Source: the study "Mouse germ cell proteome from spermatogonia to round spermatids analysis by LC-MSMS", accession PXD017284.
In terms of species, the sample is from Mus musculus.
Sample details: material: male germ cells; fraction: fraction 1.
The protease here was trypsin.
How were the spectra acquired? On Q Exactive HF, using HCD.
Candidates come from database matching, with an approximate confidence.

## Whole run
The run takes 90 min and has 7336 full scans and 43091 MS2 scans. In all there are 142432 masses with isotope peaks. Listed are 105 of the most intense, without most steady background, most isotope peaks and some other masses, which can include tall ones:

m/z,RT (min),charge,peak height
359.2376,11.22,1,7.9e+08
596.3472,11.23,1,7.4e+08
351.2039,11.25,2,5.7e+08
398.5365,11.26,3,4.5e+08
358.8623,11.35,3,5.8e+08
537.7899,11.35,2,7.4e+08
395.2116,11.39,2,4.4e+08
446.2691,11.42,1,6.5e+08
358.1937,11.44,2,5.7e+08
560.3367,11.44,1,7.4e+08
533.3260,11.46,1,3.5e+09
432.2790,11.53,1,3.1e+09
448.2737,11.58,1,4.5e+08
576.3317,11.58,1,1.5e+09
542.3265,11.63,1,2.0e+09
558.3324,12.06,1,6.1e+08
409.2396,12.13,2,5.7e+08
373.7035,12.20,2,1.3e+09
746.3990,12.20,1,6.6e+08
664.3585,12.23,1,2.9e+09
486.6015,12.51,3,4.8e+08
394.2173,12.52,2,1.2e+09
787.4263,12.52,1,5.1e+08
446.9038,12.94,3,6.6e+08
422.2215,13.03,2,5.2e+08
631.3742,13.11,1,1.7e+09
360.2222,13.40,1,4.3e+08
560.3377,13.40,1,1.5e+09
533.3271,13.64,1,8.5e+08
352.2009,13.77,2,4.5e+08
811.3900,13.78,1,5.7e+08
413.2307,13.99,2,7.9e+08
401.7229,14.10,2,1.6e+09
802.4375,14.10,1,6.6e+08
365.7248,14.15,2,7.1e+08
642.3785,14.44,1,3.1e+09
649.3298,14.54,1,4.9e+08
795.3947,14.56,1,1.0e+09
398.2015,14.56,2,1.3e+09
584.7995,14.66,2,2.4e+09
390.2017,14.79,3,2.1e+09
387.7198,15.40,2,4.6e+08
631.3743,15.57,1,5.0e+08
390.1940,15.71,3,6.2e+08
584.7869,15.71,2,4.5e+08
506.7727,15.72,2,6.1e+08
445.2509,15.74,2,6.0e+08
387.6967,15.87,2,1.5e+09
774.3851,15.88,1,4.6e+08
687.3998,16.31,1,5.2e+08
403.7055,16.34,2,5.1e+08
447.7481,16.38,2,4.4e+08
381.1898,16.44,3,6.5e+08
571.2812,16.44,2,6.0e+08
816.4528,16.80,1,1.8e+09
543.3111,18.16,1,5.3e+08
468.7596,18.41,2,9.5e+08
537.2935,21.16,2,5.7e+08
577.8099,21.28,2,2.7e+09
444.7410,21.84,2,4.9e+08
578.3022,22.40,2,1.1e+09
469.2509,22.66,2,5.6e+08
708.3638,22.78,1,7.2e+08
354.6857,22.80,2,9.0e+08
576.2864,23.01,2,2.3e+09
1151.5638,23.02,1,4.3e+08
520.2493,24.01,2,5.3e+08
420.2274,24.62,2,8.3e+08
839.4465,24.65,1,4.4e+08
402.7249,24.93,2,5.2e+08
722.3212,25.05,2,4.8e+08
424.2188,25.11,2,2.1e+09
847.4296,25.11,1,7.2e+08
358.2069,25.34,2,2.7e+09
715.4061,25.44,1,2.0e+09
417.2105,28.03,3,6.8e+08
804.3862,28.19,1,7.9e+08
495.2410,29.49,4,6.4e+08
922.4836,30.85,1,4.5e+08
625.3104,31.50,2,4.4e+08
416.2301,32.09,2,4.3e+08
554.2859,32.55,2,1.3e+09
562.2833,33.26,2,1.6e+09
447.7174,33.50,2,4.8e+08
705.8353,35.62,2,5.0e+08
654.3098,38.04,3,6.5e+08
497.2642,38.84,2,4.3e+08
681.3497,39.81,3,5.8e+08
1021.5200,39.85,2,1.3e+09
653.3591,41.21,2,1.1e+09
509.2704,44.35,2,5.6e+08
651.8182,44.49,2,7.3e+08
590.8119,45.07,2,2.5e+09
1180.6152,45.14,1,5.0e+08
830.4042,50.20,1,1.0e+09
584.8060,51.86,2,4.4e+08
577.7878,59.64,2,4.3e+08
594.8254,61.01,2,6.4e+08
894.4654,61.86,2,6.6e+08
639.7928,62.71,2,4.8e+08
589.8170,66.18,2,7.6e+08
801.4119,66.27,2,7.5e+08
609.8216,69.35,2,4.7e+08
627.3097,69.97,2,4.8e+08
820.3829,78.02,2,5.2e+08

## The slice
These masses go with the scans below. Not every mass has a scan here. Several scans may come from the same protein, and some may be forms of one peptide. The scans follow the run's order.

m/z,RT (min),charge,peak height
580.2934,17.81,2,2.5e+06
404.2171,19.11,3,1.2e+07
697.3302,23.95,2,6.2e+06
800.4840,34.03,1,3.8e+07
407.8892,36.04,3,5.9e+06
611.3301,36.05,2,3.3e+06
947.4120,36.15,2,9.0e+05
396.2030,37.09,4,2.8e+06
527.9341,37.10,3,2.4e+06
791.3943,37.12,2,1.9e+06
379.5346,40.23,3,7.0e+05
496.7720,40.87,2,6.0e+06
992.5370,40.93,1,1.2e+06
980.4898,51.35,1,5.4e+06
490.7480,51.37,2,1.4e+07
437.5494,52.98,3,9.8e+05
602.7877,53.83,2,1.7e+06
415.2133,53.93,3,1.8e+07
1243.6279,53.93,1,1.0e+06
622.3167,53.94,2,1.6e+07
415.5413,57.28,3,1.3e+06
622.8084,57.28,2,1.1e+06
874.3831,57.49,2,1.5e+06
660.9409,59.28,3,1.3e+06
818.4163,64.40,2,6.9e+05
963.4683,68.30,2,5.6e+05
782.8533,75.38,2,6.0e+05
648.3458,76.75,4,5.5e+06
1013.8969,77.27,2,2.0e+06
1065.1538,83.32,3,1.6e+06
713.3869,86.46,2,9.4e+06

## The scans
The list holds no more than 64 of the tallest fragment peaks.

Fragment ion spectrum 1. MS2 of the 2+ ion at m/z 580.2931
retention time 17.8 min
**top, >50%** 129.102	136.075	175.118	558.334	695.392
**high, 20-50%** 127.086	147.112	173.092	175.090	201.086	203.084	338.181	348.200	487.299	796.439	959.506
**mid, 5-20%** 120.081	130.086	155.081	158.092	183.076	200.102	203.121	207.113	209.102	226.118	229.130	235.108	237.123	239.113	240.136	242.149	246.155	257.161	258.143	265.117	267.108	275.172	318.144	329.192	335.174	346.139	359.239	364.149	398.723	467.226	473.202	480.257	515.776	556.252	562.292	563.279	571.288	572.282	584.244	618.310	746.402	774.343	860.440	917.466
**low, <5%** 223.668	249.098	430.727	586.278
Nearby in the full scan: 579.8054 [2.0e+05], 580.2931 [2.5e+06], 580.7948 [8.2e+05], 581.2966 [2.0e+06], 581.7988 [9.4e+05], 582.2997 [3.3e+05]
Match: EAYTHAQIAR (0.99)
Explained peaks:
136.075  imm(Y)
558.334  y5
695.392  y6
175.118  y1
796.439  y7
348.200  y6++
173.092  a2
959.506  y8
201.086  b2
487.299  y4
239.113  internal TH
571.288  precursor-H2O++
398.723  y7++
183.076  b2-H2O
480.257  y8++
359.239  y3
246.155  y2
158.092  y1-NH3
265.117  internal YT
209.102  internal HA
200.102  internal AQ
237.123  internal YT-CO
584.244  b5-H2O
346.139  b3-H2O
207.113  internal AY-CO
242.149  internal QI
235.108  internal AY
229.130  y2-NH3
364.149  b3
515.776  y9++

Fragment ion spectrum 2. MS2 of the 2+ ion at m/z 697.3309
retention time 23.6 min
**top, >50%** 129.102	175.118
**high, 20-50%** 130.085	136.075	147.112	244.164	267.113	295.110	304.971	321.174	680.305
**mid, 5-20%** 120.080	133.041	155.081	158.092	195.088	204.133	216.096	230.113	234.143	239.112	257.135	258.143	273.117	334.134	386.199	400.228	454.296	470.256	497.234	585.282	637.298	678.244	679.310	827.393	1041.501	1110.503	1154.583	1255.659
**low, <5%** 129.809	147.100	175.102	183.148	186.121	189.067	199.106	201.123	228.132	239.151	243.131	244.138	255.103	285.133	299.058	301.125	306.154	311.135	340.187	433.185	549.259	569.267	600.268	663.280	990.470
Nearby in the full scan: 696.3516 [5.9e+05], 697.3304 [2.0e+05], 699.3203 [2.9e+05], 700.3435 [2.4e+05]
Match: no peptide assigned

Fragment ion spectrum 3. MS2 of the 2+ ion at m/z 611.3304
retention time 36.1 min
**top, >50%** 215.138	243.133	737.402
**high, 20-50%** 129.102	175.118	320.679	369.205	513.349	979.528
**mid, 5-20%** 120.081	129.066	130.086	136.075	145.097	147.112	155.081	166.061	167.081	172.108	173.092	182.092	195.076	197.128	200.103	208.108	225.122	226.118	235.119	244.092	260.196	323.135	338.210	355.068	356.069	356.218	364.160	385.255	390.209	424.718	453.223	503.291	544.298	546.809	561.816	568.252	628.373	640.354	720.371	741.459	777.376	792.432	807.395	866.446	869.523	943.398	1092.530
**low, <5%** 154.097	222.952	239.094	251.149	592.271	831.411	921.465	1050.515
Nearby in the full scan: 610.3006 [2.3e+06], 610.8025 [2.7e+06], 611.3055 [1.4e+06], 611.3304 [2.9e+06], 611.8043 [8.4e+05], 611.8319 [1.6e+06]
Match: EILEPHLNTR (0.99)
Explained peaks:
737.402  y6
215.138  a2
243.133  b2
369.205  y6++
979.528  y8
175.118  y1
320.679  y5++
866.446  y7
503.291  y4
235.119  internal PH
640.354  y5
424.718  y7-H2O++
338.210  b3-H2O
225.122  b2-H2O
390.209  y3
356.218  b3
720.371  y6-NH3
364.160  internal EPH
546.809  y9++
251.149  internal HL

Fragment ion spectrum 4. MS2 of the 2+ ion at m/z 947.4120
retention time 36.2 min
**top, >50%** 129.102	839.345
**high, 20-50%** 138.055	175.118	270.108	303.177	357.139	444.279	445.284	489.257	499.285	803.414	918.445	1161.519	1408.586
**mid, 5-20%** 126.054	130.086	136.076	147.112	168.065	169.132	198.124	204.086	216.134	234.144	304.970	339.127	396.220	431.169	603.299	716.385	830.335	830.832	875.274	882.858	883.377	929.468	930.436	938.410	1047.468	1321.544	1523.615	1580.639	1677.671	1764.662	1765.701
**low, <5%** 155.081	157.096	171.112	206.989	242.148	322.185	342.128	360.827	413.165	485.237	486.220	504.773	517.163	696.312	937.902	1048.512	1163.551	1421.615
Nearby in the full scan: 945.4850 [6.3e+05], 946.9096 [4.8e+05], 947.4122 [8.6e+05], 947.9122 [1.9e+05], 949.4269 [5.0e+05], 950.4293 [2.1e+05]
Match: KSPGDSC(+57.02)NEDSLNWGAR with an M+1 precursor (0.99)
Explained peaks:
839.345  y15++
803.414  y7
175.118  y1
303.177  y3
270.108  internal PGD
1408.586  y12
918.445  y8
489.257  y4
357.139  internal SPGD
1161.519  y10
1047.468  y9
1677.671  y15
603.299  y5
830.832  y15-NH3++
882.858  y16++
1580.639  y14
1321.544  y11
938.410  precursor-NH3++
216.134  b2
716.385  y6
198.124  b2-H2O
1523.615  y13
830.335  y15-H2O++
155.081  internal PG
485.237  b5
937.902  precursor-H2O++

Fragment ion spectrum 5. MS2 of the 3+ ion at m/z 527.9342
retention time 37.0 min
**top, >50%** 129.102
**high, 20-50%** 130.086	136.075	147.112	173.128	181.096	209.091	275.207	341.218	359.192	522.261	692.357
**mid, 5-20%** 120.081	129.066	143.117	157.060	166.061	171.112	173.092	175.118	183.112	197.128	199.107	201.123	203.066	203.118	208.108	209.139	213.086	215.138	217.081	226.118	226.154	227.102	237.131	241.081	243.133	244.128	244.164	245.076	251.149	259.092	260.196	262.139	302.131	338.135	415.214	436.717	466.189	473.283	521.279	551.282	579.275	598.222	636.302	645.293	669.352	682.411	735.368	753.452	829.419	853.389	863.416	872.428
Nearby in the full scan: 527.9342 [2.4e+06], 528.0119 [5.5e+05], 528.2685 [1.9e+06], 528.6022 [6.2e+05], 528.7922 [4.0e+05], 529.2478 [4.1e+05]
Match: QPEEIIHVDMDKK (0.99)
Explained peaks:
129.102  y1-H2O
147.112  y1
130.086  y1-NH3
275.207  y2
692.357  b6-H2O
209.091  b2-NH3
522.261  precursor-NH3+++
579.275  b5-H2O
735.368  y6
226.118  b2
415.214  b7-H2O++
636.302  y5
436.717  y7++
872.428  y7
208.108  b2-H2O
466.189  b4-H2O
338.135  b3-NH3
645.293  b11-H2O++
521.279  y4
829.419  b7-H2O

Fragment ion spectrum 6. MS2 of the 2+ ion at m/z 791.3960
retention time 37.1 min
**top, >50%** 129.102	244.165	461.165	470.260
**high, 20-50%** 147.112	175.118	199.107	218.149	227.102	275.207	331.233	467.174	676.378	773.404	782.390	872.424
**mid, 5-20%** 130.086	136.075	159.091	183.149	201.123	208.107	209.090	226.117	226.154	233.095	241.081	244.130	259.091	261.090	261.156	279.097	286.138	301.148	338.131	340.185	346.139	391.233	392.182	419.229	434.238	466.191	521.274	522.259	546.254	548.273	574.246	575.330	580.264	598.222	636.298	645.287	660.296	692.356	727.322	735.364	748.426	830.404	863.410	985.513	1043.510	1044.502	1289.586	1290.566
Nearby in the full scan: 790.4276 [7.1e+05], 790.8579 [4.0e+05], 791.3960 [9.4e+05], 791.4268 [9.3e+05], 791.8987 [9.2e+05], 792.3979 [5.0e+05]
Same neutral mass as scan 5, in a different charge state and at about the same time. Recurring here: scan 5's b2, y1, y2, y4, y5, y6 and y7.
Match: QPEEIIHVDMDKK (0.99)
Explained peaks:
461.165  internal VDMD
129.102  y1-H2O
147.112  y1
782.390  precursor-H2O++
275.207  y2
872.424  y7
467.174  b4-NH3
130.086  y1-NH3
985.513  y8
1290.566  b11-NH3
208.107  b2-H2O
226.117  b2
636.298  y5
522.259  b9-H2O++
645.287  b11-H2O++
580.264  b5-NH3
1289.586  b11-H2O
209.090  b2-NH3
1044.502  b9-NH3
735.364  y6
338.131  b3-NH3
521.274  y4
692.356  b6-H2O
346.139  internal VDM
830.404  b7-NH3
1043.510  b9-H2O
466.191  b4-H2O

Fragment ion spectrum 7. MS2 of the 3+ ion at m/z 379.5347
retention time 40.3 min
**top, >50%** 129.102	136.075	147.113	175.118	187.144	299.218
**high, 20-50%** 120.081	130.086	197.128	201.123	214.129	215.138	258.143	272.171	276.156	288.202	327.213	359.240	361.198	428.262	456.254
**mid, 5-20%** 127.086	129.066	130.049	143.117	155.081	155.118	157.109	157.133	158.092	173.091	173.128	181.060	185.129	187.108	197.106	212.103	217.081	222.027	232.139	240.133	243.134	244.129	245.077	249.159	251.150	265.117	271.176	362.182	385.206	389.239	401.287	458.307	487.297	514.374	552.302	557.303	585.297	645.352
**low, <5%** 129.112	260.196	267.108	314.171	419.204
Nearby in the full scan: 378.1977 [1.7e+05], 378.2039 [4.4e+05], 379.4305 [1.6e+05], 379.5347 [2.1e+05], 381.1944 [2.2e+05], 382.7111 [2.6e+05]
Match: RGLEEYLEK (0.99)
Explained peaks:
136.075  imm(Y)
129.102  y1-H2O
299.218  a3
147.113  y1
258.143  y2-H2O
130.086  y1-NH3
327.213  b3
456.254  b4
214.129  b2
428.262  a4
276.156  y2
389.239  y3
557.303  a5
585.297  b5
552.302  y4
197.106  b2-NH3
129.112  a1

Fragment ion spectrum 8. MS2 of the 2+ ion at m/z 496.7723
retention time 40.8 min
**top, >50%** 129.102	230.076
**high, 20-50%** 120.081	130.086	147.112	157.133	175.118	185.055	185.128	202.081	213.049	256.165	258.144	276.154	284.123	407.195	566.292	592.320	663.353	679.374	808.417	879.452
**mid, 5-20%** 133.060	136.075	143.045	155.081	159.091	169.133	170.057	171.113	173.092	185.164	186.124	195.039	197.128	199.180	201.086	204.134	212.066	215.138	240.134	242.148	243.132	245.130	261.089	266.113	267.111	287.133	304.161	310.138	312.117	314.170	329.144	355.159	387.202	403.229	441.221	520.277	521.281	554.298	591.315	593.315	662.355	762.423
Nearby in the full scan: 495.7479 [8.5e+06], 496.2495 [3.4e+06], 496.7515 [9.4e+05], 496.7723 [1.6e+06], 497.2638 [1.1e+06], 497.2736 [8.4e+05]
Match: LAELYVER (0.99)
Explained peaks:
185.128  b2
157.133  a2
175.118  y1
808.417  y6
566.292  y4
679.374  y5
879.452  y7
136.075  imm(Y)
662.355  y5-NH3
314.170  b3
304.161  y2
403.229  y3
287.133  y2-NH3
Likely also present: DNVAALMEK (2+), giving y1 147.112, b2 230.076, y2 276.154, b3 329.144, y3 407.195, y4 520.277, y5 591.315

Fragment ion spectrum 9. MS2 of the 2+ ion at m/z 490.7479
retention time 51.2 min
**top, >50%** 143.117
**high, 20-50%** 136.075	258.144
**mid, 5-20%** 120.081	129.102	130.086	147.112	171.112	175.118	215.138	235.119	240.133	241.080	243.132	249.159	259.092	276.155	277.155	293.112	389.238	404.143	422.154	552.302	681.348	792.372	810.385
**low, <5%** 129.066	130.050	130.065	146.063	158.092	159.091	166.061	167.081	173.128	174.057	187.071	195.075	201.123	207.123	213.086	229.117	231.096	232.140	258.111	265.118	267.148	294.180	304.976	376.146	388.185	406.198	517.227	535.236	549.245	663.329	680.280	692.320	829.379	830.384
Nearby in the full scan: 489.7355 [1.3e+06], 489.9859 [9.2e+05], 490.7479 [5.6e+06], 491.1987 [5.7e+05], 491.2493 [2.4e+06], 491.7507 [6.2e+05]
Relative to scan 7, the neutral mass is about 156.10 Da lighter. Recurring here: that scan's y1, y2, y3 and y4. Shifted by that mass: scan 7's b3 to 171.112 (b2 here).
Match: GLEEYLEK (0.99)
Explained peaks:
143.117  a2
136.075  imm(Y)
258.144  y2-H2O
810.385  y6
259.092  internal EE
147.112  y1
171.112  b2
276.155  y2
129.102  y1-H2O
552.302  y4
389.238  y3
130.086  y1-NH3
422.154  internal EEY
404.143  internal EEY-H2O
681.348  y5
241.080  internal EE-H2O
277.155  internal YL
243.132  internal LE
792.372  y6-H2O
293.112  internal EY
249.159  internal YL-CO
215.138  internal LE-CO
231.096  internal EE-CO
406.198  internal EYL
265.118  internal EY-CO
663.329  y5-H2O
535.236  internal LEEY
388.185  internal EYL-H2O

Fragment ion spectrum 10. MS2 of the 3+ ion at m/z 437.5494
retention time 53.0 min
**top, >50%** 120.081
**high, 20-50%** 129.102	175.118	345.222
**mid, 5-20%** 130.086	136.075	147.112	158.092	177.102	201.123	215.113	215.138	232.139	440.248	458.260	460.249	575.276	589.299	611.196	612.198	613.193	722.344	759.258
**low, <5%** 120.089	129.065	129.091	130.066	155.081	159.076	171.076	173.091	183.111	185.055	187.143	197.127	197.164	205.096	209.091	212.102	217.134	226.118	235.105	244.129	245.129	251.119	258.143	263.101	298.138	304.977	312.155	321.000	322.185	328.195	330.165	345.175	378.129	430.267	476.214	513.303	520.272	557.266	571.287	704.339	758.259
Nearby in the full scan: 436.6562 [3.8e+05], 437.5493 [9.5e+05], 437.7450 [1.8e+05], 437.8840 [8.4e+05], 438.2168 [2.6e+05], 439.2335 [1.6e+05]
Match: KN(+0.98)TIMFDDIGR (0.98)
Explained peaks:
120.081  imm(F)
345.222  y3
175.118  y1
575.276  y5
460.249  y4
232.139  y2
722.344  y6
458.260  b4
589.299  b5
158.092  y1-NH3
215.138  internal TI
215.113  y2-NH3
440.248  b4-H2O
312.155  internal N(+0.98)TI-H2O
226.118  b2-H2O
263.101  internal FD
244.129  b2
330.165  internal N(+0.98)TI
345.175  b3
173.091  b3++
328.195  y3-NH3
704.339  y6-H2O
187.143  internal TI-CO
430.267  a4
235.105  internal FD-CO
197.127  internal TI-H2O
217.134  internal IM-CO
378.129  internal FDD
557.266  y5-H2O
571.287  b5-H2O
245.129  internal IM

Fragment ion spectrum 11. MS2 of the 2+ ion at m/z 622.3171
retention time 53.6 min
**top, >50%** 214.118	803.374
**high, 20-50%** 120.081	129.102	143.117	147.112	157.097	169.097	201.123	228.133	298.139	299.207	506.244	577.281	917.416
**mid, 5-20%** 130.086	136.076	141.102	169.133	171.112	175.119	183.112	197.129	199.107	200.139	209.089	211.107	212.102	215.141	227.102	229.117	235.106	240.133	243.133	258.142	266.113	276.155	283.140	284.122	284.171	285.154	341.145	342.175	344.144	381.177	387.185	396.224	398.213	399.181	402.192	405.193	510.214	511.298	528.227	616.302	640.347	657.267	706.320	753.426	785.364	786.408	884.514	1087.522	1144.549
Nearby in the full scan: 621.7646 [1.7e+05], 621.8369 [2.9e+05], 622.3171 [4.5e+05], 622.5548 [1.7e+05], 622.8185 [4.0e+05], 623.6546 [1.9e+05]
Match: LDDFLELNHK (0.99)
Explained peaks:
129.102  y1-H2O
120.081  imm(F)
201.123  a2
147.112  y1
344.144  b3
130.086  y1-NH3
229.117  b2
284.171  y2
753.426  y6
398.213  y3
211.107  b2-H2O
511.298  y4

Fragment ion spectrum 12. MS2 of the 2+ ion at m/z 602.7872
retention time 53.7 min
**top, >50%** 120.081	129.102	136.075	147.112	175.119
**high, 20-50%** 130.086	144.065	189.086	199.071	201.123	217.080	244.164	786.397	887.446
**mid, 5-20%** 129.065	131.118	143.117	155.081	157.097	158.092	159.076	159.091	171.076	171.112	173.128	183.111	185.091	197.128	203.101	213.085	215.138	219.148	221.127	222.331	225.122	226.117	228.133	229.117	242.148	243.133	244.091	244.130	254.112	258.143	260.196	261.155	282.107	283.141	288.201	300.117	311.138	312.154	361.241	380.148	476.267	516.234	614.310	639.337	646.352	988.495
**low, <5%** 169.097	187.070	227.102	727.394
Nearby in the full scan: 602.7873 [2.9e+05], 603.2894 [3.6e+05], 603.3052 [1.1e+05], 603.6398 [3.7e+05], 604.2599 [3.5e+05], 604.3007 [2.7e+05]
Match: DTTTFYDTLK (0.99)
Explained peaks:
120.081  imm(F)
129.102  y1-H2O
147.112  y1
136.075  imm(Y)
130.086  y1-NH3
189.086  a2
199.071  b2-H2O
887.446  y7
217.080  b2
786.397  y6
639.337  y5
260.196  y2
185.091  internal TT-H2O
215.138  internal TL
361.241  y3
476.267  y4
283.141  internal FY-CO
197.128  internal TL-H2O
988.495  y8
300.117  b3-H2O
203.101  internal TT
311.138  internal FY

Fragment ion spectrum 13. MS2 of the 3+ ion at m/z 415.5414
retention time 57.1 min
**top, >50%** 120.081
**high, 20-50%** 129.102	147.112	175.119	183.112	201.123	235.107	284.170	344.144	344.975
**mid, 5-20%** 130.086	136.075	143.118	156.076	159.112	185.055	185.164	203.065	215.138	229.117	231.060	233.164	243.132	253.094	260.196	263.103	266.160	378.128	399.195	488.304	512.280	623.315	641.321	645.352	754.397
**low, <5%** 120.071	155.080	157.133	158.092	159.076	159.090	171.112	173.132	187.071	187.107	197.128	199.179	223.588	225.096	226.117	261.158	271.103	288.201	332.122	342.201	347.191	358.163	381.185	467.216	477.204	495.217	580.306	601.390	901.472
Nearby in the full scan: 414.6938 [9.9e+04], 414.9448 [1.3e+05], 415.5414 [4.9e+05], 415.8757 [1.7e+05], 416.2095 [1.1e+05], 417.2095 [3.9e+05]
Relative to scan 11, the neutral mass is about 0.98 Da heavier. Shared peaks include that scan's b2, b3, y1 and y2. Moved by the same mass: that scan's y3 to 399.195, y4 to 512.280, y6 to 754.397.
Match: LDDFLELN(+0.98)HK (0.99)
Explained peaks:
120.081  imm(F)
284.170  y2
129.102  y1-H2O
147.112  y1
344.144  b3
235.107  internal DF-CO
201.123  a2
641.321  y5
130.086  y1-NH3
231.060  internal DD
754.397  y6
266.160  y2-H2O
229.117  b2
253.094  internal N(+0.98)H
623.315  y5-H2O
378.128  internal DDF
203.065  internal DD-CO
512.280  y4
233.164  internal FL-CO
243.132  internal LE
399.195  y3
215.138  internal LE-CO
263.103  internal DF
261.158  internal FL
225.096  internal N(+0.98)H-CO
495.217  internal ELN(+0.98)H
381.185  y3-H2O
901.472  y7

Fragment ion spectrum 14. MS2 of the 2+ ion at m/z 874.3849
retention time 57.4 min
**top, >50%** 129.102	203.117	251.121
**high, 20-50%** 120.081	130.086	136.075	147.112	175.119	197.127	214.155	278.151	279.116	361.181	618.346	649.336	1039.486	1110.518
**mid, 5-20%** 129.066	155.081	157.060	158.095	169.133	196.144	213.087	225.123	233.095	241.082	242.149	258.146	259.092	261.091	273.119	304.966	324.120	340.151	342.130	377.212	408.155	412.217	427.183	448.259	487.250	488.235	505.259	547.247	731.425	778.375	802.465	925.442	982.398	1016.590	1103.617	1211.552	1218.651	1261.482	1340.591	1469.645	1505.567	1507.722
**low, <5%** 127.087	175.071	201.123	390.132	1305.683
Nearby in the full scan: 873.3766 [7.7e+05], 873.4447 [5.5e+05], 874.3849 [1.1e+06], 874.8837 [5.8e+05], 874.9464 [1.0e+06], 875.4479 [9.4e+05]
Match: FMEETANFESNAVMK (0.99)
Explained peaks:
251.121  a2
129.102  y1-H2O
120.081  imm(F)
279.116  b2
147.112  y1
130.086  y1-NH3
278.151  y2
1039.486  y9
1110.518  y10
649.336  y6
1211.552  y11
261.091  internal ME
925.442  y8
408.155  b3
778.375  y7
547.247  y10-NH3++
259.092  internal EE
448.259  y4
1469.645  y13
241.082  internal EE-H2O
1340.591  y12
233.095  internal ME-CO
273.119  internal SNA
390.132  internal MEE

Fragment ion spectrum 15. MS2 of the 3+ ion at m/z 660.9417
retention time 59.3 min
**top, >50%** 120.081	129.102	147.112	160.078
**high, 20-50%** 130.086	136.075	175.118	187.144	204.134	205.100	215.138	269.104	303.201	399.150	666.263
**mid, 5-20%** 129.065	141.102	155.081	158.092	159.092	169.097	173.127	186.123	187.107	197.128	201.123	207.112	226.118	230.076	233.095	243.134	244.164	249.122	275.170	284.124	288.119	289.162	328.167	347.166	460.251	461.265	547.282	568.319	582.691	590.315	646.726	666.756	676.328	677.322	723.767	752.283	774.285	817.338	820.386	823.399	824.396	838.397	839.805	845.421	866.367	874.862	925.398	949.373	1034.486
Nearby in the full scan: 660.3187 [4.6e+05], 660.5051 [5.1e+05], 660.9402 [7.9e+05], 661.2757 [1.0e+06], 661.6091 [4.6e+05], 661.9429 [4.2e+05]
Match: MTDSFTEQADQVTADVGK with a calcium ion in place of two protons (+37.947 Da); the site is not settled (0.40)
Explained peaks:
120.081  imm(F)
129.102  y1-H2O
147.112  y1
204.134  y2
303.201  y3
130.086  y1-NH3
205.100  a2
590.315  y6
233.095  b2
288.119  internal TAD
186.123  y2-H2O
874.862  y16++
187.107  y2-NH3

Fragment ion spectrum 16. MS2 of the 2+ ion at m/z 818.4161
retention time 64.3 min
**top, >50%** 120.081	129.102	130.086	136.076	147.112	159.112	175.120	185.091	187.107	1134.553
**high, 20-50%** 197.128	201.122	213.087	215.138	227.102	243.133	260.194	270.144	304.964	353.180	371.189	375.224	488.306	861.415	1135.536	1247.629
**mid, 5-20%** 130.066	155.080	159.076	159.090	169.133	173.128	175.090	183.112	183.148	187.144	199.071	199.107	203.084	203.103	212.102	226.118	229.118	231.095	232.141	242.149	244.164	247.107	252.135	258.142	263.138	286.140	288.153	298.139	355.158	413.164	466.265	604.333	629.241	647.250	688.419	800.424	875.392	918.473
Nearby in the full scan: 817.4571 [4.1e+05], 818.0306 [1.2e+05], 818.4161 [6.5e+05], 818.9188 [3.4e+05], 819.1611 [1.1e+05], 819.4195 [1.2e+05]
Match: SVTTLSEDDTVLDLK (0.99)
Explained peaks:
159.112  a2
129.102  y1-H2O
1134.553  y10
147.112  y1
187.107  b2
130.086  y1-NH3
371.189  b4-H2O
260.194  y2
488.306  y4
1247.629  y11
270.144  b3-H2O
375.224  y3
688.419  y6
918.473  y8
288.153  b3

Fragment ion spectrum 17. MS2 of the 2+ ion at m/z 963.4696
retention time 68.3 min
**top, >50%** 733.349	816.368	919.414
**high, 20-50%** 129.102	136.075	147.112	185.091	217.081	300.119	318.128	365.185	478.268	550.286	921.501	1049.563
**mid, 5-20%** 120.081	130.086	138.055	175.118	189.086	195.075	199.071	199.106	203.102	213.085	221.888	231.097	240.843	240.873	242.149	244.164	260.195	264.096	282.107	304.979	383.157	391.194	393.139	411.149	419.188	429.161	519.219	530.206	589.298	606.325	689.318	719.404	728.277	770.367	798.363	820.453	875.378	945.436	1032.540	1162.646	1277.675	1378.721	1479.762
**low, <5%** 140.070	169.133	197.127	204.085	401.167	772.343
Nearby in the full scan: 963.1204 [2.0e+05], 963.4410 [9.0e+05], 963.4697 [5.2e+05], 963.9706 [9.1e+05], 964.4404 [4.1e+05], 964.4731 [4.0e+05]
Match: ETSETTDLQTTLQLSMK (0.99)
Explained peaks:
129.102  y1-H2O
147.112  y1
300.119  b3-H2O
921.501  y8
365.185  y3
318.128  b3
1049.563  y9
478.268  y4
213.085  b2-H2O
820.453  y7
130.086  y1-NH3
1378.721  y12
1162.646  y10
606.325  y5
429.161  b4-H2O
231.097  b2
1277.675  y11
203.102  a2
1479.762  y13
589.298  y5-NH3
530.206  b5-H2O
1032.540  y9-NH3
719.404  y6

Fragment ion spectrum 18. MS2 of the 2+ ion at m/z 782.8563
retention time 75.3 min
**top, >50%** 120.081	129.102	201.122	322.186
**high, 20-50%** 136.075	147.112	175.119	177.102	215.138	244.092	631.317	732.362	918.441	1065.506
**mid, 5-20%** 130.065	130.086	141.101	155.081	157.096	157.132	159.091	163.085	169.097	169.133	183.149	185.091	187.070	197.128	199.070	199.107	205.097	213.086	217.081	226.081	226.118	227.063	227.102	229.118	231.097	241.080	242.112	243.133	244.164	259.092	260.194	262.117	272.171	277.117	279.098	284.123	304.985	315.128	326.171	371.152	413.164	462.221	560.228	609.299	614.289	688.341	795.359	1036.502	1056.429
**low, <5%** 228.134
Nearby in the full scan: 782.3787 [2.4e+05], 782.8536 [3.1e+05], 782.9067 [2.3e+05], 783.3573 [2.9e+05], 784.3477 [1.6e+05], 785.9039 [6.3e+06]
Match: SPGEEFWTPPDFR (0.99)
Explained peaks:
120.081  imm(F)
322.186  y2
631.317  y5
175.119  y1
732.362  y6
1065.506  y8
918.441  y7
284.123  internal PGE
157.096  a2
185.091  b2
159.091  imm(W)
413.164  internal PGEE
242.112  b3
614.289  y5-NH3
560.228  internal PGEEF
371.152  b4

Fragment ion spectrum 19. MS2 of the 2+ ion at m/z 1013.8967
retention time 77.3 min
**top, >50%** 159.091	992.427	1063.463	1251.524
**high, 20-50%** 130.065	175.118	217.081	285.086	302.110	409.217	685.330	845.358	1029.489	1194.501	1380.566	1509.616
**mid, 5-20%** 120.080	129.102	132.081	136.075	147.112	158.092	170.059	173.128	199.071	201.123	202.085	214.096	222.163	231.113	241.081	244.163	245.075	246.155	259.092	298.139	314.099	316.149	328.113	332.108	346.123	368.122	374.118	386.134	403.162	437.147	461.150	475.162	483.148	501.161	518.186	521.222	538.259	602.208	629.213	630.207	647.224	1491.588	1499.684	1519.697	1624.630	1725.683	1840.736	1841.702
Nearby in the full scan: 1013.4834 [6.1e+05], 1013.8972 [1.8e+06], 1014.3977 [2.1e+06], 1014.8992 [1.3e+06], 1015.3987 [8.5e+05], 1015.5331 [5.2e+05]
Match: WDTDEEGMAFC(+57.02)FEYAR (0.99)
Explained peaks:
1251.524  y10
159.091  imm(W)
1063.463  y8
992.427  y7
845.358  y6
1380.566  y11
175.118  y1
302.110  b2
409.217  y3
217.081  internal DT
1194.501  y9
1509.616  y12
685.330  y5
246.155  y2
245.075  internal DE
1624.630  y13
120.080  imm(F)
1725.683  y14
538.259  y4
403.162  b3
346.123  internal TDE
199.071  internal DT-H2O
374.118  internal DEE
259.092  internal EE
518.186  b4
136.075  imm(Y)
314.099  internal DTD-H2O
647.224  b5
332.108  internal DTD
461.150  internal DTDE
437.147  internal C(+57.02)FE
629.213  b5-H2O
241.081  internal EE-H2O
328.113  internal TDE-H2O
1491.588  y12-H2O
475.162  internal TDEE
158.092  y1-NH3

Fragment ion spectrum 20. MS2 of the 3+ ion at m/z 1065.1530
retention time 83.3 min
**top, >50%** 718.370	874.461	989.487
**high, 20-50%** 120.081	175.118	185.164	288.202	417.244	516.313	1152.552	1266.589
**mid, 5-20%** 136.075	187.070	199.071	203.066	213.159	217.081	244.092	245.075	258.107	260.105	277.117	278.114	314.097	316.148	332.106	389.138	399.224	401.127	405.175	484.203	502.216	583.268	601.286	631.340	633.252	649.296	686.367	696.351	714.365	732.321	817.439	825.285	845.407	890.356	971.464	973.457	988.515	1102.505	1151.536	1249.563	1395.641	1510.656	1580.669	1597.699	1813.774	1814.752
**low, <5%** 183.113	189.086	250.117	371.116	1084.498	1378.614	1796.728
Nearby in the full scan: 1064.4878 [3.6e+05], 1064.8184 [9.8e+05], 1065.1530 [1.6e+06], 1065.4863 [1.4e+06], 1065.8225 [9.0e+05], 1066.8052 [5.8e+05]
Match: VIGESDIM(+15.99)QEFLSESDENYN(+0.98)GVSDVELR with an M+2 precursor (0.90)
Explained peaks:
989.487  y9
718.370  y6
874.461  y8
288.202  y2
1152.552  y10
120.081  imm(F)
516.313  y4
185.164  a2
175.118  y1
417.244  y3
1266.589  y11
217.081  internal ES
817.439  y7
136.075  imm(Y)
631.340  y5
1249.563  y11-NH3
714.365  b7
601.286  b6
213.159  b2
1597.699  y14
1395.641  y12
332.106  internal ESD
1813.774  y16
245.075  internal DE
203.066  internal SD
1510.656  y13
399.224  b4
316.148  internal SDI
696.351  b7-H2O
405.175  internal QEF
583.268  b6-H2O
1580.669  y14-NH3
686.367  a7
277.117  internal EF
187.070  internal GE
244.092  internal EN
258.107  internal QE
278.114  internal NY
199.071  internal ES-H2O
314.097  internal ESD-H2O
1378.614  y12-NH3
189.086  internal ES-CO
1796.728  y16-NH3
250.117  internal NY-CO

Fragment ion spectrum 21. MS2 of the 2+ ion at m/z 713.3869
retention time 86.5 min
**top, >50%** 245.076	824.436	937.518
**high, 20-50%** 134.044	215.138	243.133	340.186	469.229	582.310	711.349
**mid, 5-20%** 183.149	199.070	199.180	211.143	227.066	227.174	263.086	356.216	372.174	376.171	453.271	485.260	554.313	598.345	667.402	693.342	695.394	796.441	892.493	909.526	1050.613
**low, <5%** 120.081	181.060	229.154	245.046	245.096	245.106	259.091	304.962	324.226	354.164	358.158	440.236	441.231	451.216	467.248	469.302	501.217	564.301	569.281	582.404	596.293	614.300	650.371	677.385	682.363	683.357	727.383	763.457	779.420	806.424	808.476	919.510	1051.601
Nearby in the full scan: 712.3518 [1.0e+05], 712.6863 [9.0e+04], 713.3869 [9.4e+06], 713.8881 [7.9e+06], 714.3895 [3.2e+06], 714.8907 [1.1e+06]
Match: LPLEELELLLED (0.99)
Explained peaks:
245.076  y2-H2O
824.436  b7
937.518  b8
243.133  internal LE
134.044  y1
215.138  internal LE-CO
711.349  internal PLEELE
469.229  internal PLEE
340.186  internal PLE
582.310  b5
695.394  b6
263.086  y2
909.526  a8
199.180  internal LL-CO
211.143  b2
356.216  internal LEL
227.174  internal LL
796.441  a7
372.174  internal LEE
183.149  a2
453.271  b4
1050.613  b9
667.402  a6
376.171  y3
554.313  a5
485.260  internal LEEL
564.301  b5-H2O
806.424  b7-H2O
919.510  b8-H2O
354.164  internal LEE-H2O
259.091  internal EE
469.302  internal LELL
358.158  y3-H2O
324.226  b3
501.217  internal EELE
677.385  b6-H2O

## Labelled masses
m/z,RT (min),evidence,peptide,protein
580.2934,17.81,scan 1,EAYTHAQIAR,Atr
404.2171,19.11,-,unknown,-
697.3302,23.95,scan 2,unknown,-
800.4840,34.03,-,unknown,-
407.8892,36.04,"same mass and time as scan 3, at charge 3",EILEPHLNTR,Atr
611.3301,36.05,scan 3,EILEPHLNTR,Atr
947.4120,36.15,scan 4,KSPGDSC(+57.02)NEDSLNWGAR with an M+1 precursor,Atr
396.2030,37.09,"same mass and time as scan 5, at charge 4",QPEEIIHVDMDKK,Atr
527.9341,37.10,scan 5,QPEEIIHVDMDKK,Atr
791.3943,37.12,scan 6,QPEEIIHVDMDKK,Atr
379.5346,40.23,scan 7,RGLEEYLEK,Snx27
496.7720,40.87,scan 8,LAELYVER,Atr
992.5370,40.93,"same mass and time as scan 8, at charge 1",LAELYVER,Atr
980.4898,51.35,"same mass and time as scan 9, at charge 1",GLEEYLEK,Snx27
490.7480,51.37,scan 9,GLEEYLEK,Snx27
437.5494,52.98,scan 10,KN(+0.98)TIMFDDIGR,Ublcp1
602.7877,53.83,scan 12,DTTTFYDTLK,Atr
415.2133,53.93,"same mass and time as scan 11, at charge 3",LDDFLELNHK,Ublcp1
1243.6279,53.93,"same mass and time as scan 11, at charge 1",LDDFLELNHK,Ublcp1
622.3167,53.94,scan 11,LDDFLELNHK,Ublcp1
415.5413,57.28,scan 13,LDDFLELN(+0.98)HK,Ublcp1
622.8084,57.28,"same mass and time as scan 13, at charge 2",LDDFLELN(+0.98)HK,Ublcp1
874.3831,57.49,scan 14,FMEETANFESNAVMK,Atr
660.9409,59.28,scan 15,MTDSFTEQADQVTADVGK with a calcium ion in place of two protons (+37.947 Da); the site is not settled (only a guess),"Qdpr, if the peptide is right"
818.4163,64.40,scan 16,SVTTLSEDDTVLDLK,Ublcp1
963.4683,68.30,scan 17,ETSETTDLQTTLQLSMK,Atr
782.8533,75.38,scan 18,SPGEEFWTPPDFR,Rbm12b1
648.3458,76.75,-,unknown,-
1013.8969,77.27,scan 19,WDTDEEGMAFC(+57.02)FEYAR,Snx27
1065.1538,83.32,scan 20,VIGESDIM(+15.99)QEFLSESDENYN(+0.98)GVSDVELR with an M+2 precursor,Snx27
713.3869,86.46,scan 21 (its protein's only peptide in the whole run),LPLEELELLLED,Nrde2 (rests on one peptide)

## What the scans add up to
- Scans 1, 3, 4, 5, 6, 8, 12, 14 and 17: 8 peptides of Serine/threonine-protein kinase ATR (Atr, Q9JKK8). These scans cover residues 450-462, 852-861, 1274-1290, 1452-1461, 1809-1818, 1864-1880, 1946-1953 and 2003-2017 of its 2635 residues.
- Scans 7, 9, 19 and 20: 4 peptides of Sorting nexin-27 (Snx27, Q3UHD6). These scans cover residues 235-243, 249-276 and 475-490 of its 539 residues.
- Scans 10, 11, 13 and 16: 3 peptides of Ubiquitin-like domain-containing CTD phosphatase 1 (Ublcp1, Q8BGR9). These scans cover residues 15-29, 246-256 and 297-306 of its 318 residues.